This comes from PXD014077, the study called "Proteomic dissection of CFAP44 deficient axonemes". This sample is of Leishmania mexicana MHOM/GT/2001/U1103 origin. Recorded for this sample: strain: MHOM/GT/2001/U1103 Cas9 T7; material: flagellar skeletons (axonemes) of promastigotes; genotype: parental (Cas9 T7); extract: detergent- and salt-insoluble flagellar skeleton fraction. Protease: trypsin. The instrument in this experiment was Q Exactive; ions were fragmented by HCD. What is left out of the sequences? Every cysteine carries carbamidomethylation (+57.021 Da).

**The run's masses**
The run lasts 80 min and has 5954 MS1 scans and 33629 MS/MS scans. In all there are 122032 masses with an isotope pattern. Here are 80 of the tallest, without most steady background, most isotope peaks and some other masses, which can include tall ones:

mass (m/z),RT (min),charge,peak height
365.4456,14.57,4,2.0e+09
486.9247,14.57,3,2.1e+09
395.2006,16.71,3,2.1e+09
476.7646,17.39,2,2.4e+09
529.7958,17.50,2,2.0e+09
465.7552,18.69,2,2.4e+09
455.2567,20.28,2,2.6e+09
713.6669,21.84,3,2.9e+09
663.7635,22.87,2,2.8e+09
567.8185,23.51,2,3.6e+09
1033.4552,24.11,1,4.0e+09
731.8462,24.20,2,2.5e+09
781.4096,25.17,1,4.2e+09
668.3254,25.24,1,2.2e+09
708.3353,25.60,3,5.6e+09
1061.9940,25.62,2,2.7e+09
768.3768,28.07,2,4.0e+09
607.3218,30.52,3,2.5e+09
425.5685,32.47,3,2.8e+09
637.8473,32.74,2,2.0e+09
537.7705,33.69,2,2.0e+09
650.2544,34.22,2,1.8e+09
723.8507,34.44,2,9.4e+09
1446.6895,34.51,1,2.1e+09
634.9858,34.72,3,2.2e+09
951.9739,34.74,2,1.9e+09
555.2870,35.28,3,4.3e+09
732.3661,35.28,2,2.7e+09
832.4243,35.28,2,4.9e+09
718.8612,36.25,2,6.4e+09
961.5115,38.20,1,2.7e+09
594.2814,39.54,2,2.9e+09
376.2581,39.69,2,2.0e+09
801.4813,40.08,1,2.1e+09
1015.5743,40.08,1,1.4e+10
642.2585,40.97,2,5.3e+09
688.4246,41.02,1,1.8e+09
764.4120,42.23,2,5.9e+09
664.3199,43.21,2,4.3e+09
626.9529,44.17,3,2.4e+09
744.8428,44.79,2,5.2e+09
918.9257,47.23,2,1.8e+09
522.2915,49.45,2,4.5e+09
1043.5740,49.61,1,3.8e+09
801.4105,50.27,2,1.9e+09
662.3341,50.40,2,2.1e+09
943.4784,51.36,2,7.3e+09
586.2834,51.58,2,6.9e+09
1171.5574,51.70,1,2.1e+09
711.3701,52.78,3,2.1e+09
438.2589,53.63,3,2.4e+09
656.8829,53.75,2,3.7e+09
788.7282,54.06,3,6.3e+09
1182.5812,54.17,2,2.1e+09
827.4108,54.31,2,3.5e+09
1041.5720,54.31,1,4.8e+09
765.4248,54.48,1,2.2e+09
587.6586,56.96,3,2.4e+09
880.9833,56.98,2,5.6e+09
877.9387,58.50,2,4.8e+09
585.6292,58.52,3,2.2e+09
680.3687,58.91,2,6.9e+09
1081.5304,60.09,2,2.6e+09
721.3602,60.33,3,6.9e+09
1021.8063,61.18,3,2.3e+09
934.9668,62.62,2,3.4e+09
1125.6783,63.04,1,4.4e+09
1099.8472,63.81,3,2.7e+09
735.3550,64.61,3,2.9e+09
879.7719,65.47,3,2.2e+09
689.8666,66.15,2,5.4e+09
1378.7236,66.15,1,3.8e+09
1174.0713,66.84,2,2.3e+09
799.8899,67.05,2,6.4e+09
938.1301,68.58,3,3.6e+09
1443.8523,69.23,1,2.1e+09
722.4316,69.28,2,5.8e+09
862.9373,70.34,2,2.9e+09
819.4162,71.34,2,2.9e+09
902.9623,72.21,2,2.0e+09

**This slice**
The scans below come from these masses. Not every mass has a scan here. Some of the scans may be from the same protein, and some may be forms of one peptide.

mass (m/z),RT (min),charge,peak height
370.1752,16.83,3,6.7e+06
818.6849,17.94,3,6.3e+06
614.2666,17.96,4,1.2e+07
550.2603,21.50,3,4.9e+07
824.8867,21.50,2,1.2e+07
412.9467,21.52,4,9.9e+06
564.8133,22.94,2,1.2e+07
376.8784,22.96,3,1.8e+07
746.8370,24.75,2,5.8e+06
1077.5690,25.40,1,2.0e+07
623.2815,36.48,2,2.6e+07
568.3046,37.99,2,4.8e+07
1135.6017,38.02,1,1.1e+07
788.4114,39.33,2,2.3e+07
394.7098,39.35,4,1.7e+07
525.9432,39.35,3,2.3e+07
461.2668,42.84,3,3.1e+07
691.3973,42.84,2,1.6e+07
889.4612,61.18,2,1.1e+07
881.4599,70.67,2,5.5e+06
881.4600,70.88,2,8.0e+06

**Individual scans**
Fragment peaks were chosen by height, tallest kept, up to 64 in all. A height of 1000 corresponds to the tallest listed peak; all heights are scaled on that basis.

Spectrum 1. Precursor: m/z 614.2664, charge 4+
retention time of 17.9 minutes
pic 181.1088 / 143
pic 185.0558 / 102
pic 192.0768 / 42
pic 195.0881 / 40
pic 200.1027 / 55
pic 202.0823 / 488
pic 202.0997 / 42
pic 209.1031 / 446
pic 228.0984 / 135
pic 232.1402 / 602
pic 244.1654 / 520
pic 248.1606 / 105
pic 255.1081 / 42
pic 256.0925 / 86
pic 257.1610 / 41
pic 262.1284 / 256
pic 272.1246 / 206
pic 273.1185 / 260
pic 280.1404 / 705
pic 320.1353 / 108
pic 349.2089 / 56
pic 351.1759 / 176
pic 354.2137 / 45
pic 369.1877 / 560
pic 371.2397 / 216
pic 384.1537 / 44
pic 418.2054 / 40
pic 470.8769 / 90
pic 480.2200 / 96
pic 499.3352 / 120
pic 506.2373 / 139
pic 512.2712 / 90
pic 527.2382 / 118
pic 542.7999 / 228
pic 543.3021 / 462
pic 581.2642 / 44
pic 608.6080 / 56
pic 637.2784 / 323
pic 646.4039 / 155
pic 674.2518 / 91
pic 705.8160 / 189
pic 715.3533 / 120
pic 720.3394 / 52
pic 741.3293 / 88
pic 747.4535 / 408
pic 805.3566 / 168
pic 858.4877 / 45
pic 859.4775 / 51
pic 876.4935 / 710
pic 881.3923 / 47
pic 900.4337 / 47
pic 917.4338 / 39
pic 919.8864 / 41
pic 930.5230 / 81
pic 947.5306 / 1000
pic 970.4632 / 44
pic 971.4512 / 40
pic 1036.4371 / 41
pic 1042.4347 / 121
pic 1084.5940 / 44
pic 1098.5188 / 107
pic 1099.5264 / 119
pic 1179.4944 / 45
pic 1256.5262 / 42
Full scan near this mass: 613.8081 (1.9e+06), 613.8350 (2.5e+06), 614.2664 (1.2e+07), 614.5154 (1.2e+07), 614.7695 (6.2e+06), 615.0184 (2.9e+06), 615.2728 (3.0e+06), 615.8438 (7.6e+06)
Leading candidate: SNAQGSANDGAAHGYGSGDYRADGR
Probability correct: 90%
From: Enkurin domain-containing protein (LMXM_20_0270, E9AUG8)
Peak assignments: y2 (232.1402), y6^2 (369.1877), b2 (202.0823), y12^2 (637.2784), b3 (273.1185), y13^2 (705.8160), y16^2 (805.3566), int DYRA (506.2373), y10^2 (527.2382), b2-NH3 (185.0558), y13^3 (470.8769), y14^2 (741.3293), b3-NH3 (256.0925), int GAA (200.1027), y6-NH3 (720.3394), b4-NH3 (384.1537), b3-H2O (255.1081), y12-NH3 (1256.5262), y18^2 (919.8864), y10-NH3 (1036.4371), y4 (418.2054)
Probably co-isolated: AAHAETFKPVR, 2+, precursor 613.84. Ions: b3 (280.1404), b4 (351.1759), y3 (371.2397), b5 (480.2200), y4 (499.3352), b6 (581.2642), y5 (646.4039), y6 (747.4535), y7 (876.4935), y8 (947.5306), y9 (1084.5940)

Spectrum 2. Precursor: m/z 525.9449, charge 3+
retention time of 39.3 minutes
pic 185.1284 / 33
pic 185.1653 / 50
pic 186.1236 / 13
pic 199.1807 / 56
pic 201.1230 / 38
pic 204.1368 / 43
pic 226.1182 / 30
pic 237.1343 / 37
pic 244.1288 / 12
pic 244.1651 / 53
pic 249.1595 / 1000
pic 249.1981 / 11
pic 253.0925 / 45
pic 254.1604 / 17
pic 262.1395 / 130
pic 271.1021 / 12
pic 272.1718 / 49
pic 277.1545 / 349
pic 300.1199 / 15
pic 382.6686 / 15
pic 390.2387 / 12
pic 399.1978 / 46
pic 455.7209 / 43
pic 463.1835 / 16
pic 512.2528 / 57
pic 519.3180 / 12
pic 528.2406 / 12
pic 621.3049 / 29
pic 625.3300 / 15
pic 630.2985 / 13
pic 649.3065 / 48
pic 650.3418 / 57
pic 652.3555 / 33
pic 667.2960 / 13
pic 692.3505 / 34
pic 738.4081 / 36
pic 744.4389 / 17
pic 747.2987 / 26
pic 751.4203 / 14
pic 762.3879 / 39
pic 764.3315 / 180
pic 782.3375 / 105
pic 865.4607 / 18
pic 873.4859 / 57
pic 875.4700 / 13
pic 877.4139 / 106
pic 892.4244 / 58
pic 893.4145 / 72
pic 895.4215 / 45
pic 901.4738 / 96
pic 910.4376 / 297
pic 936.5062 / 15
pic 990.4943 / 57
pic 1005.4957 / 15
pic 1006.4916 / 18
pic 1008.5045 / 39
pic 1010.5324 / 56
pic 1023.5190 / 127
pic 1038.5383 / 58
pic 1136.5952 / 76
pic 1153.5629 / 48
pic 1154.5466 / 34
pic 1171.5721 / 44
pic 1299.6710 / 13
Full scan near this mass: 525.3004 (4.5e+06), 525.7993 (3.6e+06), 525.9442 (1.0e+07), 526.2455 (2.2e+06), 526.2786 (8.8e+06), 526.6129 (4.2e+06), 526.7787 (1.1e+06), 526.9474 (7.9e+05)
Leading candidate: YIYLLPREEHDK
Probability correct: 99%
From: Enkurin domain-containing protein (LMXM_20_0270, E9AUG8)
Peak assignments: a2 (249.1595), b2 (277.1545), y7 (910.4376), int PREEHD (764.3315), y2 (262.1395), y8 (1023.5190), y9 (1136.5952), y7-NH3 (893.4145), y7-H2O (892.4244), y10^2 (650.3418), int PREEH (649.3065), y3 (399.1978), int HD (253.0925), y7^2 (455.7209), y8-NH3 (1006.4916), int PR (254.1604), y10 (1299.6710), y2-H2O (244.1288), int IYL (390.2387), y4 (528.2406)

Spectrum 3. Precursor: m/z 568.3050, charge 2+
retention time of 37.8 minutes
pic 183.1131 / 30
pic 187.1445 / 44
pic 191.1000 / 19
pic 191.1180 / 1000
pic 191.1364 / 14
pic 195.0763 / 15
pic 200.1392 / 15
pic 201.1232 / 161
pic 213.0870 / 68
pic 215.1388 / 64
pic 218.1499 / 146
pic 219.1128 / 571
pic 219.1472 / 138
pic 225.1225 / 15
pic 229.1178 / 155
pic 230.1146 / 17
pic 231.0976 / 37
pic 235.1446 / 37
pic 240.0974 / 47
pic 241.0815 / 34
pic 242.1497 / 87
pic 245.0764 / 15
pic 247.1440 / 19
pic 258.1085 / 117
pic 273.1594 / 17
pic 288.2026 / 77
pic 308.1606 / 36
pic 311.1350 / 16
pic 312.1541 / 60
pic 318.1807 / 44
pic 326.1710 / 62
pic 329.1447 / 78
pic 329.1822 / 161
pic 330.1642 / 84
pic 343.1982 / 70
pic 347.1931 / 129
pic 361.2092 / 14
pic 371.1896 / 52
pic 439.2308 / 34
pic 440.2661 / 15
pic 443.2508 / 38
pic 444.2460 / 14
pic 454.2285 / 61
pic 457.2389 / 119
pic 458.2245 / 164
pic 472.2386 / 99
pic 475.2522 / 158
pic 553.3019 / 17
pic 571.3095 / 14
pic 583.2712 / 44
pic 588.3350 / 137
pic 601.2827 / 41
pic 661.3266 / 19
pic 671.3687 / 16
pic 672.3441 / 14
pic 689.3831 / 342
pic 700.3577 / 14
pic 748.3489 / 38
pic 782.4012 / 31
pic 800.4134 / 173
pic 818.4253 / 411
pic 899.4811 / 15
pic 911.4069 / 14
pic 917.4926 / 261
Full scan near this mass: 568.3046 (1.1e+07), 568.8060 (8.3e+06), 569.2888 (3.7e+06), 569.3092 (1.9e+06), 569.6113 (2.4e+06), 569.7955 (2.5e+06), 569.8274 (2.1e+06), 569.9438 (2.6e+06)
Leading candidate: AFVETLQEAK
Probability correct: 99%
From: Enkurin domain-containing protein (LMXM_20_0270, E9AUG8)
Peak assignments: a2 (191.1180), b2 (219.1128), y7 (818.4253), y6 (689.3831), y8 (917.4926), y7-H2O (800.4134), y4-NH3 (458.2245), y2-NH3 (201.1232), y3-H2O (329.1822), y4 (475.2522), int VE (229.1178), y2 (218.1499), int FV-CO (219.1472), y5 (588.3350), y3 (347.1931), y4-H2O (457.2389), int QE (258.1085), int ETLQ (472.2386), int LQ (242.1497), y3-NH3 (330.1642), int QEA (329.1447), int TLQ (343.1982), int ET-H2O (213.0870), int TL (215.1388), int LQE (371.1896), int QE-H2O (240.0974), int TL-CO (187.1445), b3 (318.1807), int VETL (443.2508), int ET (231.0976), int FV (247.1440), int QE-CO (230.1146), y6-H2O (671.3687), int QEA-H2O (311.1350), y2-H2O (200.1392), y8-H2O (899.4811), y5-NH3 (571.3095)

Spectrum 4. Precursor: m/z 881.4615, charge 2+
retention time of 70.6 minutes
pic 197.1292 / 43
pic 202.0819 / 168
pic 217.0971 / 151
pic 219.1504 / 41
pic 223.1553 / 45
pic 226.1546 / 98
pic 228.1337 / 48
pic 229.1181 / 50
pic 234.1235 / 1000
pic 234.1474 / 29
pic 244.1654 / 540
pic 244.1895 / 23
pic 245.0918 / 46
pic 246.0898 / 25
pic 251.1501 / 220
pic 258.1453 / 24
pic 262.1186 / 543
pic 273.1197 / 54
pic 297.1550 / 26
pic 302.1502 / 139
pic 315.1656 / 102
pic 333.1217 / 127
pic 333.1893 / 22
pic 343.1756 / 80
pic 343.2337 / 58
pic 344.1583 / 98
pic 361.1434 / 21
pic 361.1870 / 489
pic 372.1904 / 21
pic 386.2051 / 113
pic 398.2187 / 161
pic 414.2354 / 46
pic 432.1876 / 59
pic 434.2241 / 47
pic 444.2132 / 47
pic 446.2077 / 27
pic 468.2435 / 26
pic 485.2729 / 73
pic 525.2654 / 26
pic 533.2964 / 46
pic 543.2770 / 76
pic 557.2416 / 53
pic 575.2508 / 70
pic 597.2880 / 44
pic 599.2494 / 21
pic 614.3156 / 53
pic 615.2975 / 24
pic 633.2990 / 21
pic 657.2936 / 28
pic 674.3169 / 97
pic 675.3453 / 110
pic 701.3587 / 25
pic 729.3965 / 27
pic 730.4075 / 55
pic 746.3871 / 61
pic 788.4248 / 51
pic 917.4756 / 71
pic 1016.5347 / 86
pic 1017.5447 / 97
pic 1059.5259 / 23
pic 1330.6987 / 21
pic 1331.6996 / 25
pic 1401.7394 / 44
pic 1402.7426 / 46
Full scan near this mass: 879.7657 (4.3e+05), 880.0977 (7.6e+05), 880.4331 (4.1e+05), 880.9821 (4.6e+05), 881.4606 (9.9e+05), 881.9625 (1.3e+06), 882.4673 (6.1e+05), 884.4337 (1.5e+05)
Leading candidate: NFVASNIVEISNMVPK
Probability correct: 99%
From: Enkurin domain-containing protein (LMXM_20_0270, E9AUG8)
Peak assignments: a2 (234.1235), b2 (262.1186), y2 (244.1654), b3 (361.1870), int SN (202.0819), int SNM (333.1217), int ASNI (386.2051), y6 (675.3453), int SNI (315.1656), y2-H2O (226.1546), b3-NH3 (344.1583), y9 M+1 (1017.5447), y9 (1016.5347), b3-H2O (343.1756), y8 (917.4756), b7 (746.3871), int SNMV (432.1876), y3 (343.2337), int ASN (273.1197), int VE (229.1181), int NI (228.1337), y13 M+1 (1402.7426), int SNIV (414.2354), b2-NH3 (245.0918), y13 (1401.7394), int VP (197.1292), int ISNM (446.2077), int SNI-H2O (297.1550), y12 M+1 (1331.6996), int NM (246.0898), int VAS (258.1453), a3 (333.1893), int VASN (372.1904), b6 (633.2990), y12 (1330.6987)

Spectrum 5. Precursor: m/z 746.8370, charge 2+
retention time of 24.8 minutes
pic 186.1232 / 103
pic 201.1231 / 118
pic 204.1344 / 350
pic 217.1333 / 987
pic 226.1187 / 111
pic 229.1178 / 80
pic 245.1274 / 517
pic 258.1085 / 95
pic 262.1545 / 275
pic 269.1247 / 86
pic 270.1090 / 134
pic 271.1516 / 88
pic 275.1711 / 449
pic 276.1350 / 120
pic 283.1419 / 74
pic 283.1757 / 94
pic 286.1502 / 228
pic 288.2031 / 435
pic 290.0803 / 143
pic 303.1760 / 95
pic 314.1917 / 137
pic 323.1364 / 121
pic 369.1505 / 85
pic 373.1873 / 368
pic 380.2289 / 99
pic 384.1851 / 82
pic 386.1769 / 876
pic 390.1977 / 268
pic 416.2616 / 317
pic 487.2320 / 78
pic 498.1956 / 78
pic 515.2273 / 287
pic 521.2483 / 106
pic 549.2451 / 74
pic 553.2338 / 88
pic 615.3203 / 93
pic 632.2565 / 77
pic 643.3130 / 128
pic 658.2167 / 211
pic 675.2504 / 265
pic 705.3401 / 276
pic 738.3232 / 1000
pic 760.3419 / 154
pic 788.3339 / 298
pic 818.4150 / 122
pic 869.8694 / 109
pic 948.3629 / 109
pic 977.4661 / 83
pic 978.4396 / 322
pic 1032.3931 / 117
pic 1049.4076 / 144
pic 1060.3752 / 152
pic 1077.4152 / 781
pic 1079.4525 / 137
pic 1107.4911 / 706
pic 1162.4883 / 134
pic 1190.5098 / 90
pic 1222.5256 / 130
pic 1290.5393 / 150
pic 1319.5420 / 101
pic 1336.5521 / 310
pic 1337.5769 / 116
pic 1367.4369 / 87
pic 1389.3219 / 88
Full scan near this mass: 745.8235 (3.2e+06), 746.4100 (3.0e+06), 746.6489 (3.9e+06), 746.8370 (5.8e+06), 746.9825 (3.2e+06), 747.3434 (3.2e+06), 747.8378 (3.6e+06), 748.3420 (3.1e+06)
Leading candidate: RNDECICELQR
Probability correct: 99%
From: Enkurin domain-containing protein (LMXM_20_0270, E9AUG8)
Peak assignments: p-NH3^2 (738.3232), b3 (386.1769), b8 (1077.4152), y8 (1107.4911), y7 (978.4396), y3 (416.2616), y10 (1336.5521), b6 (788.3339), b4 (515.2273), y5 (705.3401), b5 (675.2504), y2-NH3 (286.1502), b5-NH3 (658.2167), a6 (760.3419), b8-NH3 (1060.3752), a8 (1049.4076), int EC (290.0803), y9 (1222.5256), y6 (818.4150), b7 (948.3629), y10-NH3 (1319.5420), y2 (303.1760), b9 (1190.5098), b2 (271.1516), b3-NH3 (369.1505), b4-NH3 (498.1956)

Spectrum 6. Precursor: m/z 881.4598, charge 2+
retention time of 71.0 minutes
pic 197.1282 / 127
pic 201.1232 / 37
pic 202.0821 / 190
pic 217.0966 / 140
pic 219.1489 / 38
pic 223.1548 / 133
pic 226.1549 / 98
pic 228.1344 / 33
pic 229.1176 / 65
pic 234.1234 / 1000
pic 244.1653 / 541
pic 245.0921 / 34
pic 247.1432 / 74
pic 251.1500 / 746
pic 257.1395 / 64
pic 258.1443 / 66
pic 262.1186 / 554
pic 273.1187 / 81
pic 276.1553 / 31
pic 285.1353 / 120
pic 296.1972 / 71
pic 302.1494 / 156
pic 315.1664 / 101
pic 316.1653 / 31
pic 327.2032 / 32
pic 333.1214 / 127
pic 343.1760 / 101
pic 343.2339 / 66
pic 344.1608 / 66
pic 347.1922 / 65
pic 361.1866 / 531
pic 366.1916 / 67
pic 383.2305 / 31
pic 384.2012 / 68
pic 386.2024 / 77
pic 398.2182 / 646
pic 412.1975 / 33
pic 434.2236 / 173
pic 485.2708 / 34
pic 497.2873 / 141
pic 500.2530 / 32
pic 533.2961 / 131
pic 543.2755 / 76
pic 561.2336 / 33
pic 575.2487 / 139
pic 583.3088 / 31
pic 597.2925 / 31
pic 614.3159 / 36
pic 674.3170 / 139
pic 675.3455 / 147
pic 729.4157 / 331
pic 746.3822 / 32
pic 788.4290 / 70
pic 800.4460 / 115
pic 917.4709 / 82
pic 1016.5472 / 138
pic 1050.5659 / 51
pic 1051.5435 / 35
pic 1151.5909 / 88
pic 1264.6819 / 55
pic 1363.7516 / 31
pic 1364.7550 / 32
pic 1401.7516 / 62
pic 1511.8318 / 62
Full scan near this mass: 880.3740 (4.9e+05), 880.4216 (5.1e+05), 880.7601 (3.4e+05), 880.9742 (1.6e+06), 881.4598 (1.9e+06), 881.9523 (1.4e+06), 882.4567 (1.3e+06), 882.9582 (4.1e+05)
The same precursor as scan 4 and at about the same time. Shared peaks include that scan's b3, b7, y2, y3, y6, y8, y9 and y13.
Leading candidate: NFVASNIVEISNMVPK
Probability correct: 90%
From: Enkurin domain-containing protein (LMXM_20_0270, E9AUG8)
Peak assignments: a2 (234.1234), b2 (262.1186), y2 (244.1653), b3 (361.1866), y6 (675.3455), y9 (1016.5472), int SNM (333.1214), int SNI (315.1664), b3-H2O (343.1760), y2-H2O (226.1549), y8 (917.4709), int ASN (273.1187), int ASNI (386.2024), y7 (788.4290), b3-NH3 (344.1608), int VAS (258.1443), y3 (343.2339), y13 (1401.7516), b2-NH3 (245.0921), int NIV (327.2032), b7 (746.3822)
Probably co-isolated: IHFVLTSYAPVVSAEK, 2+, precursor 880.98. Ions: b2 (251.1500), y2 (276.1553), y3 (347.1922), b3 (398.2182), y4 (434.2236), b4 (497.2873), y5 (533.2961), y7 (729.4157), y8 (800.4460), y11 (1151.5909), y12 (1264.6819), y13 (1363.7516)

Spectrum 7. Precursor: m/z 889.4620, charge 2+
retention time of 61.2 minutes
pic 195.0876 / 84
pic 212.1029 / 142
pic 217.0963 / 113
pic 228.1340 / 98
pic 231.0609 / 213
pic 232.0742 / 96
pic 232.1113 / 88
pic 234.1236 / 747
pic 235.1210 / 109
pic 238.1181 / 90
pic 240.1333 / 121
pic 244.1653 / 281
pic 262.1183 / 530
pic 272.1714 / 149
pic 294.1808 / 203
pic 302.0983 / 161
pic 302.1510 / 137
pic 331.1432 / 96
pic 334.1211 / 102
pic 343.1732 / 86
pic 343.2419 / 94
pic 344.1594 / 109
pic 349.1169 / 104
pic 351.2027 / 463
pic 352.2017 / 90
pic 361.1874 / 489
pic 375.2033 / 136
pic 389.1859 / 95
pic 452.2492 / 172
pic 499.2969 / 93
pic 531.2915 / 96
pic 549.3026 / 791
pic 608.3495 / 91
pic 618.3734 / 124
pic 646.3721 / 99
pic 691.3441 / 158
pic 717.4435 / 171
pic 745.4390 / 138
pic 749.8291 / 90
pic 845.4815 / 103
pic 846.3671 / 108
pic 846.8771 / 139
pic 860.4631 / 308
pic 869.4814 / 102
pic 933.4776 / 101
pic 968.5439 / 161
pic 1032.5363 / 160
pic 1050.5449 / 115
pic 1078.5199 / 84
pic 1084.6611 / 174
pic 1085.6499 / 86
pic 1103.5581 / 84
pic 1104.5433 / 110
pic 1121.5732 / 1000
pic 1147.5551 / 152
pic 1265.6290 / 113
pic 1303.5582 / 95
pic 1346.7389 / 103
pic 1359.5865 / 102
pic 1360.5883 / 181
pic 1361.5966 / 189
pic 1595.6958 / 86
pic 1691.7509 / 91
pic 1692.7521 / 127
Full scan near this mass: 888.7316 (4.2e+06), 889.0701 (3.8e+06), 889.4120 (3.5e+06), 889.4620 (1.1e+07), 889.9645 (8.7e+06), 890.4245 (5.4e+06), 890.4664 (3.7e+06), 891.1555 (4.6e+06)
Against scan 4, the neutral mass is about 16.00 Da heavier. The peaks in common include scan 4's b2, b3 and y2. Shifted by that mass: scan 4's y6 to 691.3441, y8 to 933.4776, y9 to 1032.5363.
Leading candidate: NFVASNIVEISNM(+15.99)VPK
Probability correct: 90%
From: Enkurin domain-containing protein (LMXM_20_0270, E9AUG8)
Peak assignments: a2 (234.1236), b2 (262.1183), b3 (361.1874), y2 (244.1653), y9-CH4SO (968.5439), y9 (1032.5363), y6 (691.3441), b3-NH3 (344.1594), int SNM(+15.99) (349.1169), y8 (933.4776), b3-H2O (343.1732)

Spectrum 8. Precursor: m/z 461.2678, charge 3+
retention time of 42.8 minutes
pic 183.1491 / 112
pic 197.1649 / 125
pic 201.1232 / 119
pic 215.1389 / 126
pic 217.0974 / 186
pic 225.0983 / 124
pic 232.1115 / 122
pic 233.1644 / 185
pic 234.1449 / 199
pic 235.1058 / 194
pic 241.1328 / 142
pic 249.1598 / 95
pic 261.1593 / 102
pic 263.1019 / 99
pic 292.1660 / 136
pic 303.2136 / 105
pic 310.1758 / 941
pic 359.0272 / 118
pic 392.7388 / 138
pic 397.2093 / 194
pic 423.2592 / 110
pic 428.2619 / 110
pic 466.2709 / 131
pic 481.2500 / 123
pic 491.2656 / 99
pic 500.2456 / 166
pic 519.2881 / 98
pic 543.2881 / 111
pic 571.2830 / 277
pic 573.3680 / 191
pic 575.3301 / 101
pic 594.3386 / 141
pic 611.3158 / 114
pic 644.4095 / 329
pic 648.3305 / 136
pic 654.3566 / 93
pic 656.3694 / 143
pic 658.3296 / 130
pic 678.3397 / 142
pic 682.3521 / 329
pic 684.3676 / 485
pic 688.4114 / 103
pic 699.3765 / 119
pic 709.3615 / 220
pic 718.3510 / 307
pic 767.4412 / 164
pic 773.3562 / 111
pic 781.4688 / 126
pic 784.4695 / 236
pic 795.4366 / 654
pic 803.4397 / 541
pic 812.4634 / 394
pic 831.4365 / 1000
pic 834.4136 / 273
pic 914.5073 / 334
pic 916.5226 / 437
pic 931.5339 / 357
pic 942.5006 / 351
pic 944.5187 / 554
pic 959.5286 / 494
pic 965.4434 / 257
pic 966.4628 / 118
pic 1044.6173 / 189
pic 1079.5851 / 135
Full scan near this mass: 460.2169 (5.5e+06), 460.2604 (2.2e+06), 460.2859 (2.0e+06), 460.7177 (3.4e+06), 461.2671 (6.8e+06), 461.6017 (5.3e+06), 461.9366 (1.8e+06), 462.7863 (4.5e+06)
Leading candidate: KLDRDALFIYK
Probability correct: 90%
From: Enkurin domain-containing protein (LMXM_20_0270, E9AUG8)
Peak assignments: y2 (310.1758), b7-NH3 (795.4366), b8 (959.5286), b7 (812.4634), a8 (931.5339), b8-NH3 (942.5006), b6-NH3 (682.3521), a7 (784.4695), int LDRD (500.2456), y2-H2O (292.1660), b6 (699.3765), b5-NH3 (611.3158), y3 (423.2592)

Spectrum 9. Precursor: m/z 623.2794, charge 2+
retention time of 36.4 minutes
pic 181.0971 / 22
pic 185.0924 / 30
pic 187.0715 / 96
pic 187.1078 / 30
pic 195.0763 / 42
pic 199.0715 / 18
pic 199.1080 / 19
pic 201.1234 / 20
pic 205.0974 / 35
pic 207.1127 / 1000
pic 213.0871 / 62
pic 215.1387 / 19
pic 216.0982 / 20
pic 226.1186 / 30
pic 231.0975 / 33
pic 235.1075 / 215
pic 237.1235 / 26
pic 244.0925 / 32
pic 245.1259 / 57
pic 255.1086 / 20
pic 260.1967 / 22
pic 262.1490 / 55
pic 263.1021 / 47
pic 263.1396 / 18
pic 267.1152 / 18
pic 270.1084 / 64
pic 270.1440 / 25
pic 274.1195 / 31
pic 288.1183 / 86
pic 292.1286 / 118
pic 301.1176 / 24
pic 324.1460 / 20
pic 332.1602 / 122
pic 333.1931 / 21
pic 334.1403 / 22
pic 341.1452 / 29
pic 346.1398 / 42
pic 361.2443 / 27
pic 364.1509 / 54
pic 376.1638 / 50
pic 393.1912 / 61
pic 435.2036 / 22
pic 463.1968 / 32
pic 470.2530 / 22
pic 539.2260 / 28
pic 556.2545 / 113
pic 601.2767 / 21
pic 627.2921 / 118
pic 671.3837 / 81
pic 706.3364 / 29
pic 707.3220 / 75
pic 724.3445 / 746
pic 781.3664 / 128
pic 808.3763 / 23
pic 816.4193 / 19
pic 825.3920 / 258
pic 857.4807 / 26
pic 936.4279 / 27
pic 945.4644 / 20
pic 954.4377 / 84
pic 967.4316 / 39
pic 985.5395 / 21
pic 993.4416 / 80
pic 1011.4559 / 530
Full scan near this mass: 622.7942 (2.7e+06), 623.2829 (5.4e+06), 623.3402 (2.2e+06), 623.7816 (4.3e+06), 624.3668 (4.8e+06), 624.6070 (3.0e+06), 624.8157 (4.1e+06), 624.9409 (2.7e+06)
Leading candidate: SFGETPAYMSR
Probability correct: 90%
From: Enkurin domain-containing protein (LMXM_20_0270, E9AUG8)
Peak assignments: a2 (207.1127), y6 (724.3445), y9 (1011.4559), y7 (825.3920), b2 (235.1075), int PAY (332.1602), b3 (292.1286), y5 (627.2921), y4 (556.2545), int GE (187.0715), int GET (288.1183), y8 (954.4377), y9-H2O (993.4416), y6-NH3 (707.3220), int GET-H2O (270.1084), int ET-H2O (213.0871), y3 (393.1912), y2-NH3 (245.1259), y2 (262.1490), y3-NH3 (376.1638), int FG (205.0974), int ET (231.0975), b3-H2O (274.1195), y6-H2O (706.3364), y4-NH3 (539.2260), y8-H2O (936.4279), int TPA (270.1440), int TP-H2O (181.0971), int FGE (334.1403), int TP (199.1080)

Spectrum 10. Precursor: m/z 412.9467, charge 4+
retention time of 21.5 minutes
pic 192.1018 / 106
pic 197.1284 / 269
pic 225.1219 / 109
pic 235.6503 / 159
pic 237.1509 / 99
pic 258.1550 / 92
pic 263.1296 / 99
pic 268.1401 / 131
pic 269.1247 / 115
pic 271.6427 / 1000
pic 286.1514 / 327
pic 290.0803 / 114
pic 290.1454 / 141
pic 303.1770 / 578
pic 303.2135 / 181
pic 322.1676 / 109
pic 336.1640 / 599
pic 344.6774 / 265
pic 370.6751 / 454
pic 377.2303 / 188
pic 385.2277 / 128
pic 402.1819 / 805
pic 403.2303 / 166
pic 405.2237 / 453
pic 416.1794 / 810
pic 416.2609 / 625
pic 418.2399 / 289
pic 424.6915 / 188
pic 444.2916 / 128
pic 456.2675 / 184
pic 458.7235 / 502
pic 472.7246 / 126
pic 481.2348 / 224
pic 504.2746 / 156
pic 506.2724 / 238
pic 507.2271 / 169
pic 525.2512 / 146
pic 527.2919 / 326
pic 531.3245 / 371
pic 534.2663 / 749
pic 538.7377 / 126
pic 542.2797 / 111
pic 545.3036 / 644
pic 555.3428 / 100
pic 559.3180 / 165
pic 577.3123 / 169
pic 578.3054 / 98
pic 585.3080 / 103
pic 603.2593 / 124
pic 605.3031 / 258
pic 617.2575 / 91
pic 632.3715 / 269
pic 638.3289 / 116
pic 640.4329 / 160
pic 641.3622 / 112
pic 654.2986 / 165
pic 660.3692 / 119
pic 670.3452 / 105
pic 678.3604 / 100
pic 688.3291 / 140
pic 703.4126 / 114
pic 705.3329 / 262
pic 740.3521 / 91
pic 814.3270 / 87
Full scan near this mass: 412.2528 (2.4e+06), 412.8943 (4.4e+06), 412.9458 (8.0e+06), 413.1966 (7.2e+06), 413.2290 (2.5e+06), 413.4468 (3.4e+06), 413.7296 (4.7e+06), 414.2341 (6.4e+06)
Compared with scan 5, the neutral mass is about 156.10 Da heavier. Shared peaks include scan 5's y2, y3 and y5. Shifted by that mass: that scan's b3 to 542.2797 (b4 here).
Leading candidate: RRNDECICELQR
Probability correct: 99%
From: Enkurin domain-containing protein (LMXM_20_0270, E9AUG8)
Peak assignments: b4^2 (271.6427), b6^2 (416.1794), y4 (545.3036), y3 (416.2609), b5^2 (336.1640), y2 (303.1770), y2-NH3 (286.1514), y4-H2O (527.2919), y5 (705.3329), b5-NH3 (654.2986), b4-NH3 (525.2512), b7^2 (472.7246), b4 (542.2797), b4-NH3^2 (263.1296), b9^2 (617.2575), b6-NH3 (814.3270)

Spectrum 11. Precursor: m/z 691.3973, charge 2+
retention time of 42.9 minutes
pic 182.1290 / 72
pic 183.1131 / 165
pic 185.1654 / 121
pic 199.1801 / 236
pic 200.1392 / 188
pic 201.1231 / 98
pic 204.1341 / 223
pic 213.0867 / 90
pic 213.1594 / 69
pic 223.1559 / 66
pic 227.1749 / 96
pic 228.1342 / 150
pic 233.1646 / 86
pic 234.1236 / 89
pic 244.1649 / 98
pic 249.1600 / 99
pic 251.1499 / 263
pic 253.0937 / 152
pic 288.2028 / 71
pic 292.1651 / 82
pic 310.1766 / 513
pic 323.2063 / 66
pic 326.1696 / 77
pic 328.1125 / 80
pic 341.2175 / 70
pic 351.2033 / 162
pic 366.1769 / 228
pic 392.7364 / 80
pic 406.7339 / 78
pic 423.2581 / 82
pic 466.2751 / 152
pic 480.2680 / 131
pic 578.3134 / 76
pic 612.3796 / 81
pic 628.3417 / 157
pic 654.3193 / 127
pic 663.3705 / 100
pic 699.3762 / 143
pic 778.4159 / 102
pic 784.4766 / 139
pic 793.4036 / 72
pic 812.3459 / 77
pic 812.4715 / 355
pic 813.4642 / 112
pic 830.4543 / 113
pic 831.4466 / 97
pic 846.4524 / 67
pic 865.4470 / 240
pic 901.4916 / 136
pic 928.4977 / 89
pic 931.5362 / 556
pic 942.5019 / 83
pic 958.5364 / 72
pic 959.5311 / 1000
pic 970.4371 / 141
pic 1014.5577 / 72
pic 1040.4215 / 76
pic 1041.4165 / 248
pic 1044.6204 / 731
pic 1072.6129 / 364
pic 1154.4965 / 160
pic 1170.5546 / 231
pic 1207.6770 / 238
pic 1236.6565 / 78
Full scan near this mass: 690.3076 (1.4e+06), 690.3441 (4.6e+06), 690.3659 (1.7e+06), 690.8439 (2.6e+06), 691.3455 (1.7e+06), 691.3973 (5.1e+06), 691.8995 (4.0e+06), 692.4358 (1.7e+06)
The same neutral mass as scan 8, in a different charge state and at about the same time. Recurring here: that scan's b6, b7, b8, y2 and y3.
Leading candidate: KLDRDALFIYK
Probability correct: 99%
From: Enkurin domain-containing protein (LMXM_20_0270, E9AUG8)
Peak assignments: b8 (959.5311), a9 (1044.6204), a8 (931.5362), y2 (310.1766), b9 (1072.6129), b7 (812.4715), b5 (628.3417), b6 (699.3762), b8^2 (480.2680), b8-NH3 (942.5019), y3 (423.2581), y2-H2O (292.1651), y10-NH3 (1236.6565), b7^2 (406.7339)

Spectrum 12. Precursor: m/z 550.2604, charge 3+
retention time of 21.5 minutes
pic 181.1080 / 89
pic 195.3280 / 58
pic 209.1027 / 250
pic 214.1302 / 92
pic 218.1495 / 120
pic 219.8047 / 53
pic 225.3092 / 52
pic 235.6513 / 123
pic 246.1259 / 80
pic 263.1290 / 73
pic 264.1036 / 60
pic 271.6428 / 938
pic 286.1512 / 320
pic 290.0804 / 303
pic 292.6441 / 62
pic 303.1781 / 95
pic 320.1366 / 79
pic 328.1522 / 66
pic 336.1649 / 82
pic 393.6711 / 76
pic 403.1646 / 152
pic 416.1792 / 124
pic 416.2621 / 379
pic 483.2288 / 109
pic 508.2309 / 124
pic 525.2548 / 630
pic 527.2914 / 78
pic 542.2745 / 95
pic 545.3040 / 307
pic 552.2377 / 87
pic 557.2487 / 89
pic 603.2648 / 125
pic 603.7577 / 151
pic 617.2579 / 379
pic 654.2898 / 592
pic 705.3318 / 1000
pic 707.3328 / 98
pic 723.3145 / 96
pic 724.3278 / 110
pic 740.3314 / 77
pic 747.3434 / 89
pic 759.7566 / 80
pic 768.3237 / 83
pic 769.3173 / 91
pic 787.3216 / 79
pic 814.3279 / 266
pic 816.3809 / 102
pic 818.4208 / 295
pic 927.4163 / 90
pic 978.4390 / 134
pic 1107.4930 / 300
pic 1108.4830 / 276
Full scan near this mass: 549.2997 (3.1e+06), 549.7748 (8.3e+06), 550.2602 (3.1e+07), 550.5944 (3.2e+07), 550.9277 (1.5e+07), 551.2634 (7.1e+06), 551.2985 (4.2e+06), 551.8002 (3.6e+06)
Same neutral mass as scan 10, at another charge and at about the same time. Recurring here: that scan's b4^2, b5^2, b6^2, b9^2, y2, y3, y4 and y5.
Leading candidate: RRNDECICELQR
Probability correct: 99%
From: Enkurin domain-containing protein (LMXM_20_0270, E9AUG8)
Peak assignments: y5 (705.3318), b4^2 (271.6428), b4-NH3 (525.2548), b5-NH3 (654.2898), b9^2 (617.2579), y3 (416.2621), y2-NH3 (286.1512), y4 (545.3040), int EC (290.0804), y8 (1107.4930), y6 (818.4208), b6-NH3 (814.3279), int ECI (403.1646), y7 (978.4390), b6^2 (416.1792), y2 (303.1781), b4 (542.2745), b3^2 (214.1302), b7-NH3 (927.4163), b5^2 (336.1649), y4-H2O (527.2914), b4-NH3^2 (263.1290)

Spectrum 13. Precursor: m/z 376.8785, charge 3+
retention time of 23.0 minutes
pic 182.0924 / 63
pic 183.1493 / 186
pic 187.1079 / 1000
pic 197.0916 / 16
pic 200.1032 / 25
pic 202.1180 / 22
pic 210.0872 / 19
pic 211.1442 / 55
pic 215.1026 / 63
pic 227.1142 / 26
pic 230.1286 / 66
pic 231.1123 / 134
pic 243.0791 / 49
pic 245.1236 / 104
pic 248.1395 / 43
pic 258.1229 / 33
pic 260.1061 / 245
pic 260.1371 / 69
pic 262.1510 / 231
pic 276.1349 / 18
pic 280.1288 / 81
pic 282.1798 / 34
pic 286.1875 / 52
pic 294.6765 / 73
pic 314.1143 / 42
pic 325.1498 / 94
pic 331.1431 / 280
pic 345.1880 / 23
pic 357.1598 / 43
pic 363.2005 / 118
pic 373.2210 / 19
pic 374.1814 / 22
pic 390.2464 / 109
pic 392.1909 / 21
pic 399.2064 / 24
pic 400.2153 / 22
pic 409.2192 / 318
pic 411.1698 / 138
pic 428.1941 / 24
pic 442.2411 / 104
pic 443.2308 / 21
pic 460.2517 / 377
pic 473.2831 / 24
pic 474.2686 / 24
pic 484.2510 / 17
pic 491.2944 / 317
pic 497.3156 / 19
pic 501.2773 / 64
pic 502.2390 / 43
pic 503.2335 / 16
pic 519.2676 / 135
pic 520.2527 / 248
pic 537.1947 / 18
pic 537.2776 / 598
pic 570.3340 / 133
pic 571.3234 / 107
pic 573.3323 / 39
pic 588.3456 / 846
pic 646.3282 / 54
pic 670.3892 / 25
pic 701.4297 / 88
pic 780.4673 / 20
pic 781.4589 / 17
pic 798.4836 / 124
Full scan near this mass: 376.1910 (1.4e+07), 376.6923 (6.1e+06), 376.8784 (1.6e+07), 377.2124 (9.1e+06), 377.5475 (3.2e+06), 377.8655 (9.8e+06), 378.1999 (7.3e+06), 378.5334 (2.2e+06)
Leading candidate: MQAPLPTSRK
Probability correct: 99%
From: Enkurin domain-containing protein (LMXM_20_0270, E9AUG8)
Peak assignments: y5 (588.3456), y4 (491.2944), b3 (331.1431), b2 (260.1061), b4-NH3 (411.1698), y5-H2O (570.3340), y7 (798.4836), y3 (390.2464), y5-NH3 (571.3234), int PTSR (442.2411), y6 (701.4297), y5^2 (294.6765), y2-NH3 (286.1875), b2-NH3 (243.0791), b3-NH3 (314.1143), int APL (282.1798), y4-NH3 (474.2686), b4 (428.1941), y4-H2O (473.2831), int TSR (345.1880), y7-H2O (780.4673), y3-NH3 (373.2210), y7-NH3 (781.4589)

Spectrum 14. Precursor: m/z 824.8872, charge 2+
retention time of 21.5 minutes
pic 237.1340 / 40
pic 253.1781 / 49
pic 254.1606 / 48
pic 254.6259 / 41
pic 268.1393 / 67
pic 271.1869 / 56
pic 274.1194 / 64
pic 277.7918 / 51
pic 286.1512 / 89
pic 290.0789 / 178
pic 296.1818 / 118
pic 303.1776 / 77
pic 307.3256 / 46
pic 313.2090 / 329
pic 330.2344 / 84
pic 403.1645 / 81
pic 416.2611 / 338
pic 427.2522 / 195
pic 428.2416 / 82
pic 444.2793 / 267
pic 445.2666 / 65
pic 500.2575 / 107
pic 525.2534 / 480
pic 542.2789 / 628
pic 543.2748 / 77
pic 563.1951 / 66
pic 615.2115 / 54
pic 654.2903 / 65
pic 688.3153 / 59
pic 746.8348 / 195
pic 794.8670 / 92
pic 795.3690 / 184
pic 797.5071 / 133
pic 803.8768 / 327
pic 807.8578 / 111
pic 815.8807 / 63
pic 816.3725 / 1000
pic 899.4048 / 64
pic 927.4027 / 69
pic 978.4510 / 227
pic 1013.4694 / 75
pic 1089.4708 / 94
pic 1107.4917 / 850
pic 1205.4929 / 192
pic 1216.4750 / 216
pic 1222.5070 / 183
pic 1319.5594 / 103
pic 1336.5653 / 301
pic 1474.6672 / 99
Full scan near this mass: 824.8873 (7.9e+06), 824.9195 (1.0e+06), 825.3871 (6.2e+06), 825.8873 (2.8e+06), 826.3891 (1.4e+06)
The same neutral mass as scan 12, in a different charge state and at about the same time. The peaks in common include scan 12's b4, y2, y3, y7 and y8.
Leading candidate: RRNDECICELQR
Probability correct: 99%
From: Enkurin domain-containing protein (LMXM_20_0270, E9AUG8)
Peak assignments: p-NH3^2 (816.3725), y8 (1107.4917), b4 (542.2789), b4-NH3 (525.2534), y3 (416.2611), b2 (313.2090), y10 (1336.5653), y7 (978.4510), b9-NH3 (1216.4750), b3 (427.2522), y11^2 (746.8348), y9-NH3 (1205.4929), int EC (290.0789), b2-NH3 (296.1818), y8-H2O (1089.4708), y2-NH3 (286.1512), int ECI (403.1645), y2 (303.1776), b7-NH3 (927.4027), int ECIC (563.1951), b5-NH3 (654.2903), int CI (274.1194), p-H2O^2 (815.8807)

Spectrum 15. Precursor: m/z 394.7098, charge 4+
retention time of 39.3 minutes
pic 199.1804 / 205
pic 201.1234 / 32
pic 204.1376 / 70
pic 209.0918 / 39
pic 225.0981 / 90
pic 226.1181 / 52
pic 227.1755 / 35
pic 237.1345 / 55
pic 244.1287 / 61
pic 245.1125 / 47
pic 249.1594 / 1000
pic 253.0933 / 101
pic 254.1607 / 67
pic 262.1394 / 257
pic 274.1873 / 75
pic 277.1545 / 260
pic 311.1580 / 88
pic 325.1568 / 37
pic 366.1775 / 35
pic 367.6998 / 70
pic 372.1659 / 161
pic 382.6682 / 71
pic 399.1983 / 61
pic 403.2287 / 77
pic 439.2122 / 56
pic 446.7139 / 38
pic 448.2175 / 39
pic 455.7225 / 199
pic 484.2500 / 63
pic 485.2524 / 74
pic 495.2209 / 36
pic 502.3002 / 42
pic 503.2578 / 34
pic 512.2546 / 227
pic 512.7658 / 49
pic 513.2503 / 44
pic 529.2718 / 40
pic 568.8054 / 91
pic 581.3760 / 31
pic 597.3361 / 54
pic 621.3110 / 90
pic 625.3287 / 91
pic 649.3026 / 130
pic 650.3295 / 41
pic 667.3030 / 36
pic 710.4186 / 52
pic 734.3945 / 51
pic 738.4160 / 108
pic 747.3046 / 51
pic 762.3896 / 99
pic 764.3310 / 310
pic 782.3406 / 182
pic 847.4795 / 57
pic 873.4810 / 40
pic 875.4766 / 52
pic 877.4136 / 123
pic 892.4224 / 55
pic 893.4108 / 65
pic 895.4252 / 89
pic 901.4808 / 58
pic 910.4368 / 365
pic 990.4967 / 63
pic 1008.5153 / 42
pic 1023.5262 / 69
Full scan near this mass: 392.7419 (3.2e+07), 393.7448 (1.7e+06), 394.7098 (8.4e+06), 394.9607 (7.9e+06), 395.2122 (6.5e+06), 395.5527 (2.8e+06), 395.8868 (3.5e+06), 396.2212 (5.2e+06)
The same neutral mass as scan 2, at another charge and at about the same time. Shared peaks include scan 2's b2, y2, y3, y7, y7^2 and y8.
Leading candidate: YIYLLPREEHDK
Probability correct: 99%
From: Enkurin domain-containing protein (LMXM_20_0270, E9AUG8)
Peak assignments: a2 (249.1594), y7 (910.4368), int PREEHD (764.3310), b2 (277.1545), y2 (262.1394), int LL-CO (199.1804), y7^2 (455.7225), int PREEH (649.3026), int HD (253.0933), y9^2 (568.8054), y8 (1023.5262), int PR (254.1607), y7-NH3 (893.4108), y3 (399.1983), y2-H2O (244.1287), y7-H2O (892.4224), y2-NH3 (245.1125), y7-H2O^2 (446.7139), int LL (227.1755), y8-H2O^2 (503.2578)
Probably co-isolated: SHFIPTVEVR, 3+, precursor 395.55. Ions: b2 (225.0981), y2 (274.1873), b3 (372.1659), y3 (403.2287), b4 (485.2524), y4 (502.3002)

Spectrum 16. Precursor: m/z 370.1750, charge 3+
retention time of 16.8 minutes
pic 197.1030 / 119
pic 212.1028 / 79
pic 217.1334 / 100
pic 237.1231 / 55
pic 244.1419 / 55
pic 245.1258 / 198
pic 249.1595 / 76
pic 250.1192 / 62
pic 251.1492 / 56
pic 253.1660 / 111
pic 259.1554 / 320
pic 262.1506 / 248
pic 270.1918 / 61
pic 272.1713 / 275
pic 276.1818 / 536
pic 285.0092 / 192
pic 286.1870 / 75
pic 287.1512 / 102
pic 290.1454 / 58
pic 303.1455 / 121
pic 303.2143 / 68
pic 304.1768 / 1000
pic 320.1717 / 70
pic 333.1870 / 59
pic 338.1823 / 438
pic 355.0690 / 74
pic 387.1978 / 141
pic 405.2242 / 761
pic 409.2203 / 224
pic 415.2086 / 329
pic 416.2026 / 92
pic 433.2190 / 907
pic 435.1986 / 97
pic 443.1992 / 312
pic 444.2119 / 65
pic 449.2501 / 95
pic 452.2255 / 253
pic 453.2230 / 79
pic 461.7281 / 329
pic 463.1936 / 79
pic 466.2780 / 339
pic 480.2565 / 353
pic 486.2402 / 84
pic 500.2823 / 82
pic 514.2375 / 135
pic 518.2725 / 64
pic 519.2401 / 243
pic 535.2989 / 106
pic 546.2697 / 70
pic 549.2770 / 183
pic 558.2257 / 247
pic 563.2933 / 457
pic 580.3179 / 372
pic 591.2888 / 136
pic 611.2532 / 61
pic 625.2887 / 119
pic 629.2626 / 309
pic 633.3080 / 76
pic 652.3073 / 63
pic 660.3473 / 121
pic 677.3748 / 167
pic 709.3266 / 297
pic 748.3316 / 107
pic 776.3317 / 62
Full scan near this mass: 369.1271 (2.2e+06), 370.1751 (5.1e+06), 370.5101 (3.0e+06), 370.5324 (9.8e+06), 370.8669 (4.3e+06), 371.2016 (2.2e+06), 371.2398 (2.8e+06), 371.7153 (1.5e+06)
Leading candidate: ADGRGGDAFSR
Probability correct: 99%
From: Enkurin domain-containing protein (LMXM_20_0270, E9AUG8)
Peak assignments: y8^2 (433.2190), y4 (480.2565), y9^2 (461.7281), b7 (629.2626), y7 (709.3266), y2 (262.1506), y10^2 (519.2401), y3 (409.2203), y2-NH3 (245.1258), b6 (514.2375), a6 (486.2402), y6 (652.3073), b7-H2O (611.2532), y2-H2O (244.1419)

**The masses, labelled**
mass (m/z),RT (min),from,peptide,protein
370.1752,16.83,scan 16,ADGRGGDAFSR,Enkurin domain-containing protein (E9AUG8)
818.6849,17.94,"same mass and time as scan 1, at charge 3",SNAQGSANDGAAHGYGSGDYRADGR,Enkurin domain-containing protein (E9AUG8)
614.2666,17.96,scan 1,SNAQGSANDGAAHGYGSGDYRADGR,Enkurin domain-containing protein (E9AUG8)
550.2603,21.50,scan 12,RRNDECICELQR,Enkurin domain-containing protein (E9AUG8)
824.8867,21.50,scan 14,RRNDECICELQR,Enkurin domain-containing protein (E9AUG8)
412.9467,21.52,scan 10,RRNDECICELQR,Enkurin domain-containing protein (E9AUG8)
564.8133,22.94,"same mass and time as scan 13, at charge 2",MQAPLPTSRK,Enkurin domain-containing protein (E9AUG8)
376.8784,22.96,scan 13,MQAPLPTSRK,Enkurin domain-containing protein (E9AUG8)
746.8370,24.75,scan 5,RNDECICELQR,Enkurin domain-containing protein (E9AUG8)
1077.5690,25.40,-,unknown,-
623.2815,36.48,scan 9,SFGETPAYMSR,Enkurin domain-containing protein (E9AUG8)
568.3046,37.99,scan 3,AFVETLQEAK,Enkurin domain-containing protein (E9AUG8)
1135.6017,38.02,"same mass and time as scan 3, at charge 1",AFVETLQEAK,Enkurin domain-containing protein (E9AUG8)
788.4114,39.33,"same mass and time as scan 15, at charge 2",YIYLLPREEHDK,Enkurin domain-containing protein (E9AUG8)
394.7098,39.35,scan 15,YIYLLPREEHDK,Enkurin domain-containing protein (E9AUG8)
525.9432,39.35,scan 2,YIYLLPREEHDK,Enkurin domain-containing protein (E9AUG8)
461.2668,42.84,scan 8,KLDRDALFIYK,Enkurin domain-containing protein (E9AUG8)
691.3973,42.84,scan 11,KLDRDALFIYK,Enkurin domain-containing protein (E9AUG8)
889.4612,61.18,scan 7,NFVASNIVEISNM(+15.99)VPK,Enkurin domain-containing protein (E9AUG8)
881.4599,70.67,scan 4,NFVASNIVEISNMVPK,Enkurin domain-containing protein (E9AUG8)
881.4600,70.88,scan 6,NFVASNIVEISNMVPK,Enkurin domain-containing protein (E9AUG8)

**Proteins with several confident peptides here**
- Scans 1, 2, 3, 4, 5, 6, 7, 8, 9, 10, 11, 12, 13, 14, 15 and 16: 10 peptides of Enkurin domain-containing protein (LMXM_20_0270, E9AUG8). These scans cover residues 168-199, 204-219, 223-243, 253-262, 273-284, 291-302 and 332-342 of its 367 residues.